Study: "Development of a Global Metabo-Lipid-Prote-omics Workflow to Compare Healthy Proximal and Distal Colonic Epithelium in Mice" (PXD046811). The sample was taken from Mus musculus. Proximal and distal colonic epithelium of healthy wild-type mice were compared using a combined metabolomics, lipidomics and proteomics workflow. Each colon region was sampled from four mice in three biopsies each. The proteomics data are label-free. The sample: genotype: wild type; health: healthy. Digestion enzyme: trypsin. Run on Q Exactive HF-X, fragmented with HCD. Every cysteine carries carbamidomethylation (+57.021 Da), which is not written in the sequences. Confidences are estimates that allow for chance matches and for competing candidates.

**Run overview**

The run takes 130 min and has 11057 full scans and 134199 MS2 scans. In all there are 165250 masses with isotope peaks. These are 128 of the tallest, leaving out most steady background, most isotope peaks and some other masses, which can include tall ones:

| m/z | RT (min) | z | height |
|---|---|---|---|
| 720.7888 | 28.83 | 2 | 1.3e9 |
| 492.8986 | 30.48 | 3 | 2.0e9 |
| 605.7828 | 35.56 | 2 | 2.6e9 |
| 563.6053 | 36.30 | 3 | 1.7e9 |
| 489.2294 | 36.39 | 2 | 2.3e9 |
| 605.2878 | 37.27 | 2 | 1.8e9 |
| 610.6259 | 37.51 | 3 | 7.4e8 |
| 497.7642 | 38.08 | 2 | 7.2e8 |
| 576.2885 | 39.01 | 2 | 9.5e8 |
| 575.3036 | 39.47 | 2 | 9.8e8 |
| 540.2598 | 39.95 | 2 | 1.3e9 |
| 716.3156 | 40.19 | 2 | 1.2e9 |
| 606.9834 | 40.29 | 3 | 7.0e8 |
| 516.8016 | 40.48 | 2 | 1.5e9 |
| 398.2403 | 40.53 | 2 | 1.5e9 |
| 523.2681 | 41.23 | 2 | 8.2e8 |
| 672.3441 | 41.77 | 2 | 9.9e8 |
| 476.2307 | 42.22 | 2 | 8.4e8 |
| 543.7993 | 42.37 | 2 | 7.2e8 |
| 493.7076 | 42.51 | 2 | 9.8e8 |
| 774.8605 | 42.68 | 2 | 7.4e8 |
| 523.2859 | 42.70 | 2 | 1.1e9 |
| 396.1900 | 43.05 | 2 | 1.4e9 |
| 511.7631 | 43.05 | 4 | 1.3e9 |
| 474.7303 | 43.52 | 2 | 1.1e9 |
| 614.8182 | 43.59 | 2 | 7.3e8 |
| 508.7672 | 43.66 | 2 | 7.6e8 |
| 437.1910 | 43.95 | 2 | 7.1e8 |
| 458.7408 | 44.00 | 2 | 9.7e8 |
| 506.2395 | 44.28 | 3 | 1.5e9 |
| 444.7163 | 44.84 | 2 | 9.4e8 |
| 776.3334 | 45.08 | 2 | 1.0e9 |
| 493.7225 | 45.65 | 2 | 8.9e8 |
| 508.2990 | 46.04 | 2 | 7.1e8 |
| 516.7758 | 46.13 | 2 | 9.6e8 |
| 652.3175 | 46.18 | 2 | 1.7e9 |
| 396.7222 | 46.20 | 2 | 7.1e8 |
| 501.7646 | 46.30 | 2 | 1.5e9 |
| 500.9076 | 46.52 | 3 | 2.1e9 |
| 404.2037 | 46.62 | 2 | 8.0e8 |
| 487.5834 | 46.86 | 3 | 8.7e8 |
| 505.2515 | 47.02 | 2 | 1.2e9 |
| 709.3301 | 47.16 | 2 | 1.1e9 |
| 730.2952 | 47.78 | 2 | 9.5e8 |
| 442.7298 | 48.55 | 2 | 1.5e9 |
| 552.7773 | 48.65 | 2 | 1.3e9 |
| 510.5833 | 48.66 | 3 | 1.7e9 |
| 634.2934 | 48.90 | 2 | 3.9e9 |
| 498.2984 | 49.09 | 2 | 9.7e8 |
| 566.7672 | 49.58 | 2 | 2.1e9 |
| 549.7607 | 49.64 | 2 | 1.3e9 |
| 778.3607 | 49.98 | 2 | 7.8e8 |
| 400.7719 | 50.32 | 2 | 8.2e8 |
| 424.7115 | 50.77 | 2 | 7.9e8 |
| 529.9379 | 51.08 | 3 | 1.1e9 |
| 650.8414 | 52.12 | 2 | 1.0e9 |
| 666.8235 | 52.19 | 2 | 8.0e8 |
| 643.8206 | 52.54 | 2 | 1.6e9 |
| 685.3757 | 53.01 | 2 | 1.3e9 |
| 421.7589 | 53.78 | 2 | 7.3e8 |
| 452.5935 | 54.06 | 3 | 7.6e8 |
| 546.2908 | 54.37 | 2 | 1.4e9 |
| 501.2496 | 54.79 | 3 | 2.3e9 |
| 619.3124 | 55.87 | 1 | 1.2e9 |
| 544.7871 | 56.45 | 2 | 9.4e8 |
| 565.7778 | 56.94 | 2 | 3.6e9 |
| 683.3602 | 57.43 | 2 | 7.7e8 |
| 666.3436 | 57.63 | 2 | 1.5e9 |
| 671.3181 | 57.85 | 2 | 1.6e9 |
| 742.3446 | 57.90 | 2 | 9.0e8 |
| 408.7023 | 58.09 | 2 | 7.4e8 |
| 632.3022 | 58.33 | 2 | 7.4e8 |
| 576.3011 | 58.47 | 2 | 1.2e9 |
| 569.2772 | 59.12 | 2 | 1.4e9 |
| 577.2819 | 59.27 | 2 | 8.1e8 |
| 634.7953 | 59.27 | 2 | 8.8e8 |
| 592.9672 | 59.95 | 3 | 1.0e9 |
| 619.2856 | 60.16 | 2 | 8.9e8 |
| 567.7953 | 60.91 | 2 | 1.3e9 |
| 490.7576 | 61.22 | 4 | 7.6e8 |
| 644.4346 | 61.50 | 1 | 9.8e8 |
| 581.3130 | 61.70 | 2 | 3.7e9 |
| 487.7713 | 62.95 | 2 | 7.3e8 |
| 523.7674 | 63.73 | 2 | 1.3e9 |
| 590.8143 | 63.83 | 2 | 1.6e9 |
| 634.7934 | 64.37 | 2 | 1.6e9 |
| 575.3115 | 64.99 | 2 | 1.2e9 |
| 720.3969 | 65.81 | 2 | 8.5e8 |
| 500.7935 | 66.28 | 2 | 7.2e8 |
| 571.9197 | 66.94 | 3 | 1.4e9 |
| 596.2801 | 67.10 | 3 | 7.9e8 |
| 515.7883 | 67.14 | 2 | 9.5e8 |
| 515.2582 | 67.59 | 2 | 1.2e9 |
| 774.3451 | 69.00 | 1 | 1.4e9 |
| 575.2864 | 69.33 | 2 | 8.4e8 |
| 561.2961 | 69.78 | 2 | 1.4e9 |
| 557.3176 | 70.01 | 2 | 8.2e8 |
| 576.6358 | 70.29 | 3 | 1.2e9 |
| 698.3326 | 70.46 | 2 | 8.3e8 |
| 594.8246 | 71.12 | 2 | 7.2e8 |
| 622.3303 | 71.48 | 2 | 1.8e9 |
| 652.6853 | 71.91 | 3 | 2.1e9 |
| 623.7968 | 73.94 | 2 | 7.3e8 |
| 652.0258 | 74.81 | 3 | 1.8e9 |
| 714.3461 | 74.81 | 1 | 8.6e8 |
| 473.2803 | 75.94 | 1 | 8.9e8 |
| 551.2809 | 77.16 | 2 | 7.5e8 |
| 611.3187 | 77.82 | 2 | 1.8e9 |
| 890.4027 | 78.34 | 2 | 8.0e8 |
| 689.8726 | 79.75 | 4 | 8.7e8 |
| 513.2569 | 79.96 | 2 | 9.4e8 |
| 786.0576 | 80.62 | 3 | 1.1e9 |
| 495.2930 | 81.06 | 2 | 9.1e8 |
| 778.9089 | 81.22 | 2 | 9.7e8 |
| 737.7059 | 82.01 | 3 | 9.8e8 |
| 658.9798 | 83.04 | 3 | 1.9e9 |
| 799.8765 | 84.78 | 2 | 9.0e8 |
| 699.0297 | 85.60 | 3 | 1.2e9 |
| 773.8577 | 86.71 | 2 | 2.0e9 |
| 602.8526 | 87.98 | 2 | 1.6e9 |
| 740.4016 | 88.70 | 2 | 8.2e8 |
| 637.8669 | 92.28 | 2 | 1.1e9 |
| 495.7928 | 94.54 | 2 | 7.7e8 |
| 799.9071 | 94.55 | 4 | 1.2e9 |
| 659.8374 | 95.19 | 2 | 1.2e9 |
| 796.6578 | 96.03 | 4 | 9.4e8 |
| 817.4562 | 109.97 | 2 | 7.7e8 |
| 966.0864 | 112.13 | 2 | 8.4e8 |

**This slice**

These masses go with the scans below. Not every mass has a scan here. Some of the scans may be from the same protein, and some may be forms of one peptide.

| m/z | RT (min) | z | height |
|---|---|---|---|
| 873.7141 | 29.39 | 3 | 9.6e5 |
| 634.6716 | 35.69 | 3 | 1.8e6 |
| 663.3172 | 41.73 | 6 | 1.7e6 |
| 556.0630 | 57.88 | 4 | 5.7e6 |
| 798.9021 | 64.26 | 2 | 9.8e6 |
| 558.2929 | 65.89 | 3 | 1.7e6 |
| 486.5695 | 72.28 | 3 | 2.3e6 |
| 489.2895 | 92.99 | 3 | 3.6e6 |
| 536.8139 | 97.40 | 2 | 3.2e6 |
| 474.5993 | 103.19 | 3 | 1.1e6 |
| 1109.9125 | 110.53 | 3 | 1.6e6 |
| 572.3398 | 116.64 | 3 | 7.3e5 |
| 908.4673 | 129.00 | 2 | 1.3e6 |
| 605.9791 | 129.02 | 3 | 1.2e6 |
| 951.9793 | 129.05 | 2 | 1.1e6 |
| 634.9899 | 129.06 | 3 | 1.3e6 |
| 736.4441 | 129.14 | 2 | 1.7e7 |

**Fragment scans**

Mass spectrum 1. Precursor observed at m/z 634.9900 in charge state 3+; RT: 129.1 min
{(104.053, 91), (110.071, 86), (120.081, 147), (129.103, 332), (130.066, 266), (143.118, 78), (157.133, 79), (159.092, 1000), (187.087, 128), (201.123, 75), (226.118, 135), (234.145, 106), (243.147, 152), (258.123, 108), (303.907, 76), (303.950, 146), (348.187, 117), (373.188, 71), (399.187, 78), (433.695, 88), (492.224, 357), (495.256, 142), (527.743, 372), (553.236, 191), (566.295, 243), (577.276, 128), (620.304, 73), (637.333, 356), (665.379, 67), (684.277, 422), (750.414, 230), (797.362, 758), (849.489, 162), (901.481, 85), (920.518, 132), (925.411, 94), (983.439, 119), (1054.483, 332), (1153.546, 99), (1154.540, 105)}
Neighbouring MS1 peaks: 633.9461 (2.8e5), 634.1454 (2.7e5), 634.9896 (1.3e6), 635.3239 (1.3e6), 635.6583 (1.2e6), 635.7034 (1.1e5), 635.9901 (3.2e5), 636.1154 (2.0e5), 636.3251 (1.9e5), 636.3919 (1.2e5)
Rank 1: HNATEMIWAVLAAFNKS (prob. 0.99)
Peak identities: {"104.053": "imm(M)", "110.071": "imm(H)", "120.081": "imm(F)", "159.092": "imm(W)", "234.145": "y(2)", "243.147": "internal NK", "258.123": "internal WA", "348.187": "y(3)", "399.187": "b(7)++", "492.224": "b(8)++", "495.256": "y(4)", "527.743": "b(9)++", "553.236": "b(5)", "566.295": "y(5)", "577.276": "b(10)++", "620.304": "y(6)-NH3", "637.333": "y(6)", "684.277": "b(6)", "750.414": "y(7)", "797.362": "b(7)", "849.489": "y(8)", "920.518": "y(9)", "983.439": "b(8)", "1054.483": "b(9)", "1153.546": "b(10)", "1154.540": "b(10) 13C"}

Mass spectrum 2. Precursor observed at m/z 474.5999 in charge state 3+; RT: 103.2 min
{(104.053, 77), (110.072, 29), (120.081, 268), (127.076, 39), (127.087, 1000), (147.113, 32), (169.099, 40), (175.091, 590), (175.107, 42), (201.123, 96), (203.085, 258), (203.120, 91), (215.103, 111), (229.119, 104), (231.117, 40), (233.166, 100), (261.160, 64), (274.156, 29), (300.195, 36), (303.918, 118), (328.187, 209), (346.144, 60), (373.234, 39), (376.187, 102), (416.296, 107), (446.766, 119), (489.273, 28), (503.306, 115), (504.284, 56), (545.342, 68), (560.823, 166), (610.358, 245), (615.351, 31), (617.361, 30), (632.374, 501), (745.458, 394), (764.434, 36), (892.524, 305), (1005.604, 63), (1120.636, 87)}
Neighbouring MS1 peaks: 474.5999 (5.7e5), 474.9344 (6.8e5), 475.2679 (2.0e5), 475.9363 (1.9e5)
Rank 1: AMVDLFLSELRK (prob. 0.99)
Peak identities: {"104.053": "imm(M)", "120.081": "imm(F)", "147.113": "y(1)", "175.091": "a(2)", "201.123": "internal LS", "203.085": "b(2)", "203.120": "internal MV-CO", "215.103": "internal VD", "229.119": "internal DL", "231.117": "internal MV", "233.166": "internal LF-CO", "261.160": "internal LF", "274.156": "a(3)", "328.187": "internal VDL", "346.144": "internal MVD", "373.234": "y(6)++", "376.187": "internal DLF", "416.296": "y(3)", "446.766": "y(7)++", "489.273": "internal DLFL", "503.306": "y(8)++", "545.342": "y(4)", "560.823": "y(9)++", "610.358": "y(10)++", "615.351": "y(5)-NH3", "632.374": "y(5)", "745.458": "y(6)", "892.524": "y(7)", "1005.604": "y(8)", "1120.636": "y(9)"}

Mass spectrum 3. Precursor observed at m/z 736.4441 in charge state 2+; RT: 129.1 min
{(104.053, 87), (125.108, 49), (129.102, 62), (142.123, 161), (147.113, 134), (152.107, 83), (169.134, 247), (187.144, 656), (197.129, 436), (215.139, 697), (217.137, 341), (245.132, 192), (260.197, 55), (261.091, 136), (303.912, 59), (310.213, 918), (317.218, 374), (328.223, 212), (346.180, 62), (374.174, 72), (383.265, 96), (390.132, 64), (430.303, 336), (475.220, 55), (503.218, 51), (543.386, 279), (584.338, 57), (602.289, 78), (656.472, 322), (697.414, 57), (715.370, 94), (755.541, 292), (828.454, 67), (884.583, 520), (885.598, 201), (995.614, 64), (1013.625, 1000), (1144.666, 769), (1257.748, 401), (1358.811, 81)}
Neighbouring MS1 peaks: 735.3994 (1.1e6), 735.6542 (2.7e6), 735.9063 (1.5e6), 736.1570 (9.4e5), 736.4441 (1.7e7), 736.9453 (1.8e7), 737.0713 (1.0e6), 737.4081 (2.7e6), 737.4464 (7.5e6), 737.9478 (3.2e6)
Rank 1: LTLMEEVLLLGLK (prob. 0.99)
Peak identities: {"104.053": "imm(M)", "129.102": "y(1)-H2O", "147.113": "y(1)", "187.144": "a(2)", "197.129": "b(2)-H2O", "215.139": "b(2)", "217.137": "internal LM-CO", "245.132": "internal LM", "260.197": "y(2)", "261.091": "internal ME", "310.213": "b(3)-H2O", "317.218": "y(3)", "328.223": "b(3)", "346.180": "internal TLM", "374.174": "internal LME", "390.132": "internal MEE", "430.303": "y(4)", "475.220": "internal TLME", "503.218": "internal LMEE", "543.386": "y(5)", "656.472": "y(6)", "755.541": "y(7)", "884.583": "y(8)", "995.614": "y(9)-H2O", "1013.625": "y(9)", "1144.666": "y(10)", "1257.748": "y(11)"}

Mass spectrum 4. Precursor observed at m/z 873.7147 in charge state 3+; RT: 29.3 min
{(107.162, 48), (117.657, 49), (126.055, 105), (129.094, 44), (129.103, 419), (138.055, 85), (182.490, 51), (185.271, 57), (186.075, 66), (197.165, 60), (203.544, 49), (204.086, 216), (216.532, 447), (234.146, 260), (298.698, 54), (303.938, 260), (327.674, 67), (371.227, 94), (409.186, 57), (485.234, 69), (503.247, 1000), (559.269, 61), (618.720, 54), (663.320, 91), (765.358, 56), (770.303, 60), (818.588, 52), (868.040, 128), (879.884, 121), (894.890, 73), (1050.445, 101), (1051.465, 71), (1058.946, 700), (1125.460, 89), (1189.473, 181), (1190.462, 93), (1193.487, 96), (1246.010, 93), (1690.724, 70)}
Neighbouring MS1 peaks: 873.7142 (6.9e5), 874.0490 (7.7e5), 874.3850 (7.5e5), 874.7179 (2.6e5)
Rank 1: KIESEEDTNQERSPDNEDPGDSK (prob. 0.90)
Peak identities: {"129.103": "y(1)-H2O", "234.146": "y(2)", "371.227": "b(3)", "485.234": "y(5)-H2O", "503.247": "y(5)", "868.040": "p-NH3+++", "879.884": "b(15)++", "894.890": "y(16)++", "1050.445": "b(18)-NH3++", "1058.946": "b(18)++", "1189.473": "y(21)++", "1193.487": "b(21)++", "1246.010": "y(22)++"}

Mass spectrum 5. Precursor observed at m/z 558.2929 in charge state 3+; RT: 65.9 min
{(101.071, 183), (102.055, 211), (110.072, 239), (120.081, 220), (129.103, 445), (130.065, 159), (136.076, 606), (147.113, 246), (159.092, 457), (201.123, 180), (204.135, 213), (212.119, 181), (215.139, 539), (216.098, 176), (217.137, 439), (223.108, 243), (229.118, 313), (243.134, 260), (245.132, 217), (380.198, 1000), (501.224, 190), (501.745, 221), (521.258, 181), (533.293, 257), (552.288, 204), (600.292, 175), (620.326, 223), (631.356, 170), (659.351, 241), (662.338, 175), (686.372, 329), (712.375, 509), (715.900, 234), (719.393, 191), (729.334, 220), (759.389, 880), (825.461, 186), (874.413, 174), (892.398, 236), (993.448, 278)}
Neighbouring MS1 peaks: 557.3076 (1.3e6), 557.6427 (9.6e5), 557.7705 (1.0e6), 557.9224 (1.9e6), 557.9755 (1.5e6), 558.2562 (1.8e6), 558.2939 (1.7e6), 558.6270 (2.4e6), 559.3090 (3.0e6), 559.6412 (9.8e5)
Rank 1: TKDLVELDPEVEGTK (prob. 0.99)
Peak identities: {"102.055": "imm(E)", "129.103": "y(1)-H2O", "147.113": "y(1)", "380.198": "y(7)++", "533.293": "y(5)", "552.288": "p-H2O+++", "620.326": "b(11)++", "662.338": "y(6)", "686.372": "b(6)", "759.389": "y(7)", "874.413": "y(8)"}
Probably co-isolated: IESYWTYEVCHGK, 3+, precursor 557.92. Ions: y(2) 204.135, b(2) 243.134, y(4) 501.224, y(5) 600.292, y(6) 729.334, y(7) 892.398, y(8) 993.448

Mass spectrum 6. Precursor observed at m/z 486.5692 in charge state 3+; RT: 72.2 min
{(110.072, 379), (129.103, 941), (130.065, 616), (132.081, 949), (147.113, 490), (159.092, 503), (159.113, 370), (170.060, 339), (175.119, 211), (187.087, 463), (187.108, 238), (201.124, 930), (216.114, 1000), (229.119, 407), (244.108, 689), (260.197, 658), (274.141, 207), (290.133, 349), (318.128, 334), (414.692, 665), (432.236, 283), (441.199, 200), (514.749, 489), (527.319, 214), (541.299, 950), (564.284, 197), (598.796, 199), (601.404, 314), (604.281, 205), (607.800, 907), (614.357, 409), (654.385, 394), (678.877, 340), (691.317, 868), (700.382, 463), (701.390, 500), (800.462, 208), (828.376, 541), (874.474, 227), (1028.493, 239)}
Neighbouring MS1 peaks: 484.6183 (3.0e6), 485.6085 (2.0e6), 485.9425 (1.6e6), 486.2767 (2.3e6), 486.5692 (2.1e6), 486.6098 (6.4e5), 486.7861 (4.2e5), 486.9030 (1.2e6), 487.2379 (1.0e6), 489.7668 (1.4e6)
Rank 1: GWSVSLHSGDAWR (prob. 0.99)
Peak identities: {"110.072": "imm(H)", "159.092": "imm(W)", "175.119": "y(1)", "216.114": "a(2)", "244.108": "b(2)", "274.141": "internal SVS", "414.692": "y(7)++", "432.236": "y(3)", "514.749": "y(9)++", "564.284": "y(10)++", "598.796": "y(11)-H2O++", "604.281": "y(5)", "607.800": "y(11)++", "691.317": "y(6)", "828.376": "y(7)", "1028.493": "y(9)"}

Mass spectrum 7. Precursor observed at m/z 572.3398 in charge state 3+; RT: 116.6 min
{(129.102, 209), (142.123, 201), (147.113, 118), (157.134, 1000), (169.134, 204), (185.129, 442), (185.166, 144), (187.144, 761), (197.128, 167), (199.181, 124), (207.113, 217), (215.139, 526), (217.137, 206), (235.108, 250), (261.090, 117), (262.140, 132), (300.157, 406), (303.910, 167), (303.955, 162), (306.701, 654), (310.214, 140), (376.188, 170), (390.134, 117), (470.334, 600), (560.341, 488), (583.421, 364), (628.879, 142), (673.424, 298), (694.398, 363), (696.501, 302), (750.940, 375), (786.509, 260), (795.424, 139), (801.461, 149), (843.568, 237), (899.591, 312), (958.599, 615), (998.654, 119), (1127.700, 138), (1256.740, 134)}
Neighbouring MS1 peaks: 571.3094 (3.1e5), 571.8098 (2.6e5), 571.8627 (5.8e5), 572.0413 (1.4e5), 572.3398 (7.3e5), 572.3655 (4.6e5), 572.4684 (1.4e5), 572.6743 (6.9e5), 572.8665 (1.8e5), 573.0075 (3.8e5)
Compared with scan 3, this peptide measures about 243.12 Da heavier. Shared peaks include that scan's b(2) and y(1). Moved by the same mass: that scan's y(3) to 560.341 (y(5) here), y(4) to 673.424 (y(6) here), y(5) to 786.509 (y(7) here), y(6) to 899.591 (y(8) here), y(7) to 998.654 (y(9) here).
Rank 1: LTLMEEVLLLGLKDK (prob. 0.99)
Peak identities: {"129.102": "y(1)-H2O", "147.113": "y(1)", "187.144": "a(2)", "197.128": "b(2)-H2O", "215.139": "b(2)", "262.140": "y(2)", "310.214": "b(3)-H2O", "390.134": "internal MEE", "560.341": "y(5)", "628.879": "y(11)++", "673.424": "y(6)", "694.398": "y(12)++", "750.940": "y(13)++", "786.509": "y(7)", "801.461": "y(14)++", "899.591": "y(8)", "998.654": "y(9)", "1127.700": "y(10)", "1256.740": "y(11)"}
Probably co-isolated: ALDFILPLIK, 2+, precursor 571.86. Ions: b(2) 185.129, b(3) 300.157, y(4) 470.334, y(5) 583.421, y(6) 696.501, y(7) 843.568, y(8) 958.599

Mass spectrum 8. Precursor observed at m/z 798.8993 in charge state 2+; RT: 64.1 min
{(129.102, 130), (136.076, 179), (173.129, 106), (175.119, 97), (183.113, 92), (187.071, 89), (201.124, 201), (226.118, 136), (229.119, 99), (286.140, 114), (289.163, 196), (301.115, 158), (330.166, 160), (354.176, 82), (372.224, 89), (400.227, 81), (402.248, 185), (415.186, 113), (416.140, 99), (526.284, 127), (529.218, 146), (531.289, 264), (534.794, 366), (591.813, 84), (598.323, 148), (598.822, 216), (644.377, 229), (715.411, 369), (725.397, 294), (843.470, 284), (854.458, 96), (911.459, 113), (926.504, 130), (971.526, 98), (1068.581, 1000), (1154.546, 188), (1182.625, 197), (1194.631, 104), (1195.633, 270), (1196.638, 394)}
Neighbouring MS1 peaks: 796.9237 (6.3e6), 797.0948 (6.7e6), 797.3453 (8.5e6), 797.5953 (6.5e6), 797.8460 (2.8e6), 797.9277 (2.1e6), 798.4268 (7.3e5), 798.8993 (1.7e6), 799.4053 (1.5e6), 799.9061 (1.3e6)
Rank 1: LDGENPQQALEINR (prob. 0.90)
Peak identities: {"175.119": "y(1)", "187.071": "internal GE", "201.124": "a(2)", "226.118": "internal PQ", "229.119": "b(2)", "286.140": "b(3)", "289.163": "y(2)", "301.115": "internal GEN", "354.176": "internal PQQ", "402.248": "y(3)", "415.186": "b(4)", "416.140": "internal DGEN", "526.284": "y(9)-NH3++", "531.289": "y(4)", "534.794": "y(9)++", "591.813": "y(10)++", "644.377": "y(5)", "715.411": "y(6)", "843.470": "y(7)", "971.526": "y(8)", "1068.581": "y(9)", "1182.625": "y(10)"}

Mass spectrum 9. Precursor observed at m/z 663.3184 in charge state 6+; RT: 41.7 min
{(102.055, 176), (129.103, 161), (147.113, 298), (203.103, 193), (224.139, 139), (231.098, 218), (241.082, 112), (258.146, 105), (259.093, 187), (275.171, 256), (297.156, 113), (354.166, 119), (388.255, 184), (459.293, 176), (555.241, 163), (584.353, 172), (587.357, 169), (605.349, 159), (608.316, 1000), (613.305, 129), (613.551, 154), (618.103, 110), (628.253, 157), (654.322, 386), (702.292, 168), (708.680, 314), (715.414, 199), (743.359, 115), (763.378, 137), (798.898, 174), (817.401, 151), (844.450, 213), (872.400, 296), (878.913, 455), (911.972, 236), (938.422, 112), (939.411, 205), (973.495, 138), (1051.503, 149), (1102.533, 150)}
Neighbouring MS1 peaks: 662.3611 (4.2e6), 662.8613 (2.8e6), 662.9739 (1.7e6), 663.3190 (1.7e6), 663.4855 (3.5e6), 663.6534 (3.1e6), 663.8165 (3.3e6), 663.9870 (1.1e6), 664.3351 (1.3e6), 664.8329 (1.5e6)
Rank 1: AVKEDEAEPAQEEVPTQGEDPPVHSSNSAPQHPKPSR (prob. 0.60); other (prob. 0.40)
Peak identities: {"102.055": "imm(E)", "297.156": "internal PAQ", "555.241": "internal PAQEE", "584.353": "y(5)", "608.316": "y(17)+++", "708.680": "y(20)+++", "743.359": "b(7)", "817.401": "y(23)+++", "872.400": "b(8)", "911.972": "y(17)++"}

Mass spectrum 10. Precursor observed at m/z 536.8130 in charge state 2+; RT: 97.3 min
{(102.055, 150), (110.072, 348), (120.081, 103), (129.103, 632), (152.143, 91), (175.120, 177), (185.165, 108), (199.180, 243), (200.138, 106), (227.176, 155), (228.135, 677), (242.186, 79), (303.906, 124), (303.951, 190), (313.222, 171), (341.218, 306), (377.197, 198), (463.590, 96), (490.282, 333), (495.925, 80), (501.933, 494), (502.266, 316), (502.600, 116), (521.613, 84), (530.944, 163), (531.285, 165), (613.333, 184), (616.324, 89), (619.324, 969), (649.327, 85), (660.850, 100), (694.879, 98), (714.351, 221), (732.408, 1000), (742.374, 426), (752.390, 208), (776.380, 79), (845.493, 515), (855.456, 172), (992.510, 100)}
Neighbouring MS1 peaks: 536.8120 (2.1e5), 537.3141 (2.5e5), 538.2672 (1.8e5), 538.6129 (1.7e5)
Rank 1: GGILIELAMR (prob. 0.99)
Peak identities: {"102.055": "imm(E)", "175.120": "y(1)", "199.180": "internal IL-CO", "200.138": "a(3)", "227.176": "internal IL", "228.135": "b(3)", "313.222": "a(4)", "341.218": "b(4)", "377.197": "y(3)", "490.282": "y(4)", "619.324": "y(5)", "732.408": "y(6)", "845.493": "y(7)"}

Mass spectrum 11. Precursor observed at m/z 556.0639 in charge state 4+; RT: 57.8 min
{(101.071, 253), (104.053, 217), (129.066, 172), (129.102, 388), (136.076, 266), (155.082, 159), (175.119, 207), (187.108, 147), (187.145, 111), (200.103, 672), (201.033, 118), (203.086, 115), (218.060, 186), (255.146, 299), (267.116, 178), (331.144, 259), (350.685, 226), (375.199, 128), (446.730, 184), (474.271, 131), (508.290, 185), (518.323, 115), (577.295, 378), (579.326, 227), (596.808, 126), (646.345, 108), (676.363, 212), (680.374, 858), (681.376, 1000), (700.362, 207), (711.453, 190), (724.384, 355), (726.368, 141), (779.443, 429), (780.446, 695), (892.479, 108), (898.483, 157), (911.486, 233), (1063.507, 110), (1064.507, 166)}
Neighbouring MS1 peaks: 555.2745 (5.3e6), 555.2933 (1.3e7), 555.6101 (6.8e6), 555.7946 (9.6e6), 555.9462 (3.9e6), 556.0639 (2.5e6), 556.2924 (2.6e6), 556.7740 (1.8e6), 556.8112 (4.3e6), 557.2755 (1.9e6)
Rank 1: MYQSRPGPVAVPVQPTRPIK (prob. 0.60); other (prob. 0.40)
Peak identities: {"101.071": "imm(Q)", "104.053": "imm(M)", "129.102": "y(1)-H2O", "136.076": "imm(Y)", "267.116": "a(2)", "518.323": "y(9)++", "711.453": "y(6)"}

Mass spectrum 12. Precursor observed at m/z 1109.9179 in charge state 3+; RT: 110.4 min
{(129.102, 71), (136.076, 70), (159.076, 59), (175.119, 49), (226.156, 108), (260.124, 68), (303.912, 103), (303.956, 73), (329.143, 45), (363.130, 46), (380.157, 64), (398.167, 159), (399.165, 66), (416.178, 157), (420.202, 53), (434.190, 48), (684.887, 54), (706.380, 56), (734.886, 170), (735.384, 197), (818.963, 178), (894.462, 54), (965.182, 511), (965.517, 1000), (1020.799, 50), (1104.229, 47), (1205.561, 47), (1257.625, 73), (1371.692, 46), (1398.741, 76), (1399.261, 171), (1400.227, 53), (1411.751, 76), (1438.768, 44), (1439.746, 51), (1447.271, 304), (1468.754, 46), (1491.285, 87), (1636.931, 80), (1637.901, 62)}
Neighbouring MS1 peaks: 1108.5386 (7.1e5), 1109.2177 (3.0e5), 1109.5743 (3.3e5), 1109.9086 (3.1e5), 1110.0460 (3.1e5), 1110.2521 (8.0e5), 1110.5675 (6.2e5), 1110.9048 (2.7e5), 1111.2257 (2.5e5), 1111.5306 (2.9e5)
Rank 1: TGTSSPPSEQELLSYIPKPLQWQVNTANIK via the M+1 peak (prob. 0.60); other (prob. 0.40)
Peak identities: {"129.102": "y(1)-H2O", "136.076": "imm(Y)", "159.076": "b(2)", "260.124": "b(3)", "329.143": "b(4)-H2O", "416.178": "b(5)-H2O", "434.190": "b(5)", "706.380": "y(12)++", "818.963": "y(14)++", "1398.741": "y(24)++", "1411.751": "y(12)", "1438.768": "y(25)-NH3++", "1447.271": "y(25)++", "1468.754": "b(27)-NH3++", "1636.931": "y(14)"}

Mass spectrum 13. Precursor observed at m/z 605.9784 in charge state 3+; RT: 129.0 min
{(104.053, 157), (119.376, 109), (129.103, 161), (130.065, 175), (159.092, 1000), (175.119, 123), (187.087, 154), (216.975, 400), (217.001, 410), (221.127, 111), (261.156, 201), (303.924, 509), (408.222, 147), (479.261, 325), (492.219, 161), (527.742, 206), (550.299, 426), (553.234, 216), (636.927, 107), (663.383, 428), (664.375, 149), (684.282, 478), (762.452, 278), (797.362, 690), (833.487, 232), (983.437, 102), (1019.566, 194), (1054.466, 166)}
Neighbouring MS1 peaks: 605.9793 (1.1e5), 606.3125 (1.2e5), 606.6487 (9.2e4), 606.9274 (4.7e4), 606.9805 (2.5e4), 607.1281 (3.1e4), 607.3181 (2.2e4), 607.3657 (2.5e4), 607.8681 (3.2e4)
Compared with scan 1, this peptide measures about 87.03 Da lighter. The peaks in common include that scan's b(5), b(6), b(7), b(8), b(8)++, b(9) and b(9)++. Shifted by that mass: scan 1's y(3) to 261.156 (y(2) here), y(4) to 408.222 (y(3) here), y(5) to 479.261 (y(4) here), y(6) to 550.299 (y(5) here), y(7) to 663.383 (y(6) here).
Rank 1: HNATEMIWAVLAAFNK (prob. 0.99)
Peak identities: {"104.053": "imm(M)", "129.103": "y(1)-H2O", "159.092": "imm(W)", "261.156": "y(2)", "408.222": "y(3)", "479.261": "y(4)", "492.219": "b(8)++", "527.742": "b(9)++", "550.299": "y(5)", "553.234": "b(5)", "663.383": "y(6)", "684.282": "b(6)", "762.452": "y(7)", "797.362": "b(7)", "833.487": "y(8)", "983.437": "b(8)", "1019.566": "y(9)", "1054.466": "b(9)"}

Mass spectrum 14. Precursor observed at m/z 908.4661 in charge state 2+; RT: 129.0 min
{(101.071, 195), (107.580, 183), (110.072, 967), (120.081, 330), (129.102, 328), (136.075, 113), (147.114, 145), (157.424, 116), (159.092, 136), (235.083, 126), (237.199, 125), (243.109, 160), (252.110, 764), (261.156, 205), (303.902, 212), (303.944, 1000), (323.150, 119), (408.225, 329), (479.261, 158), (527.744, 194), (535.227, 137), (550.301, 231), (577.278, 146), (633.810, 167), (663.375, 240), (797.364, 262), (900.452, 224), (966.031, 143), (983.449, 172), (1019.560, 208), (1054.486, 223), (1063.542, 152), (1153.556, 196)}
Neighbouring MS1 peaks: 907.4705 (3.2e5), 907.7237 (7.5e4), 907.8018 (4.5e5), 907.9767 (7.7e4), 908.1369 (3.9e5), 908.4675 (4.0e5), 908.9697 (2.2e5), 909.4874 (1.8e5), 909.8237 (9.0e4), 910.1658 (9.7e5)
The same neutral mass as scan 13, at another charge and at about the same time. The peaks in common include scan 13's b(9), b(9)++, y(2), y(3), y(4), y(5), y(6) and y(9).
Rank 1: HNATEMIWAVLAAFNK (prob. 0.99)
Peak identities: {"110.072": "imm(H)", "120.081": "imm(F)", "129.102": "y(1)-H2O", "147.114": "y(1)", "159.092": "imm(W)", "235.083": "b(2)-NH3", "252.110": "b(2)", "261.156": "y(2)", "323.150": "b(3)", "408.225": "y(3)", "479.261": "y(4)", "527.744": "b(9)++", "535.227": "b(5)-H2O", "550.301": "y(5)", "577.278": "b(10)++", "633.810": "b(11)++", "663.375": "y(6)", "797.364": "b(7)", "983.449": "b(8)", "1019.560": "y(9)", "1054.486": "b(9)", "1153.556": "b(10)"}

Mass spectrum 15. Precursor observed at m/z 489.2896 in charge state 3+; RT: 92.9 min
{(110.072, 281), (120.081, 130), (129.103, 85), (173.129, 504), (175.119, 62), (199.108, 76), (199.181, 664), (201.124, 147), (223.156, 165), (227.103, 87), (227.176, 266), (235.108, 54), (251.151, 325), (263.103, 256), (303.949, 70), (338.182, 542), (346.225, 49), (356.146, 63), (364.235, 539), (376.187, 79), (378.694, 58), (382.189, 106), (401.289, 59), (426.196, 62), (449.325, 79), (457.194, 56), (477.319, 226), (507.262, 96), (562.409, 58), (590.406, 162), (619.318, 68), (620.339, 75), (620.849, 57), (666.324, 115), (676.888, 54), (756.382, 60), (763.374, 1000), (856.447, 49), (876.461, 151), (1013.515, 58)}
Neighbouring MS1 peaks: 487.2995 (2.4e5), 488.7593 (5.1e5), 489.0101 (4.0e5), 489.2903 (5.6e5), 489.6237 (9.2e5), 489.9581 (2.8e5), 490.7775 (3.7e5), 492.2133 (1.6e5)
Rank 1: LLLIHLPGGVDYR (prob. 0.99)
Peak identities: {"110.072": "imm(H)", "175.119": "y(1)", "199.181": "a(2)", "223.156": "internal IH-CO", "227.176": "b(2)", "251.151": "internal IH", "338.182": "y(2)", "364.235": "internal LIH", "382.189": "y(7)++", "426.196": "internal PGGVD", "477.319": "internal LLIH", "507.262": "y(9)++", "562.409": "a(5)", "590.406": "b(5)", "666.324": "y(6)", "676.888": "y(12)++", "763.374": "y(7)", "876.461": "y(8)", "1013.515": "y(9)"}

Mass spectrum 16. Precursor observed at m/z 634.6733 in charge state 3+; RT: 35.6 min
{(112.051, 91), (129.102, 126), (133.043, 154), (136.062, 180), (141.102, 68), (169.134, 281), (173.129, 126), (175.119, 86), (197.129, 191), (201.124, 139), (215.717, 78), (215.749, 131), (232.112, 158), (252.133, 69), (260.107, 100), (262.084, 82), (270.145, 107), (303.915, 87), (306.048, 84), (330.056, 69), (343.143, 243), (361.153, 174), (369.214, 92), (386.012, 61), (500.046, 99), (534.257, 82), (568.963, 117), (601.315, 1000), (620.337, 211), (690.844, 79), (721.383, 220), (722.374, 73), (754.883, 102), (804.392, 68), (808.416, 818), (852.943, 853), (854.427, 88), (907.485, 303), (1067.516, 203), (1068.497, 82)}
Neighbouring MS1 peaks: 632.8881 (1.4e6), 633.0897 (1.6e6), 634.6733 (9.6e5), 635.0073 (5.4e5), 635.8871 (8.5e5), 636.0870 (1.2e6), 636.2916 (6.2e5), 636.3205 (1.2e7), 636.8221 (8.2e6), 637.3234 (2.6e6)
Rank 1: VPPVQSSNSAPPRPQPSR via the M+1 peak (prob. 0.60); other (prob. 0.40)
Peak identities: {"169.134": "a(2)", "175.119": "y(1)", "197.129": "b(2)", "568.963": "y(16)+++", "601.315": "y(17)+++", "754.883": "y(14)++", "852.943": "y(16)++"}

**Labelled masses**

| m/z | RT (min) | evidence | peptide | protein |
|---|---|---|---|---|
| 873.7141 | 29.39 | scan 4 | KIESEEDTNQERSPDNEDPGDSK | Golph3l |
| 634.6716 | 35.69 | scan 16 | VPPVQSSNSAPPRPQPSR via the M+1 peak (uncertain) | Myo15b, if the peptide is right |
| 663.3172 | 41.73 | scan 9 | AVKEDEAEPAQEEVPTQGEDPPVHSSNSAPQHPKPSR (uncertain) | Myo15b, if the peptide is right |
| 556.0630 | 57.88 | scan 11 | MYQSRPGPVAVPVQPTRPIK (uncertain) | Myo15b, if the peptide is right |
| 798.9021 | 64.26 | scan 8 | LDGENPQQALEINR | Myo15b |
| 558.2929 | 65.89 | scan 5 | TKDLVELDPEVEGTK | Golph3l |
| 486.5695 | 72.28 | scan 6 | GWSVSLHSGDAWR | Myo15b |
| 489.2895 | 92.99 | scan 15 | LLLIHLPGGVDYR | Myo15b |
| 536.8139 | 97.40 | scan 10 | GGILIELAMR | Golph3l |
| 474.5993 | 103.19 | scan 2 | AMVDLFLSELRK | Myo15b |
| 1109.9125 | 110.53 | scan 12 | TGTSSPPSEQELLSYIPKPLQWQVNTANIK via the M+1 peak (uncertain) | Myo15b, if the peptide is right |
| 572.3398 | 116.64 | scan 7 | LTLMEEVLLLGLKDK | Golph3l |
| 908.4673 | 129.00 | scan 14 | HNATEMIWAVLAAFNK | Golph3l |
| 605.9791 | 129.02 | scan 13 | HNATEMIWAVLAAFNK | Golph3l |
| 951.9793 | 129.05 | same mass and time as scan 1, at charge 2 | HNATEMIWAVLAAFNKS | Golph3l |
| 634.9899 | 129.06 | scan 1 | HNATEMIWAVLAAFNKS | Golph3l |
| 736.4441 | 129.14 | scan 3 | LTLMEEVLLLGLK | Golph3l (or a close relative) |

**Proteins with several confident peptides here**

- Scans 1, 3, 4, 5, 7, 10, 13 and 14: 7 peptides of Golgi phosphoprotein 3-like (Golph3l, Q8R088). These scans cover residues 20-42, 46-60, 77-86 and 254-285 of its 285 residues. 1 of the peptides could also come from a close relative.
- Scans 2, 6, 8 and 15: 4 peptides of Myosin XVB (Myo15b, I7HPW8). These scans cover residues 1504-1517, 1689-1701, 2418-2429 and 2734-2746 of its 3033 residues. Scans 9, 11, 12 and 16 may belong here too.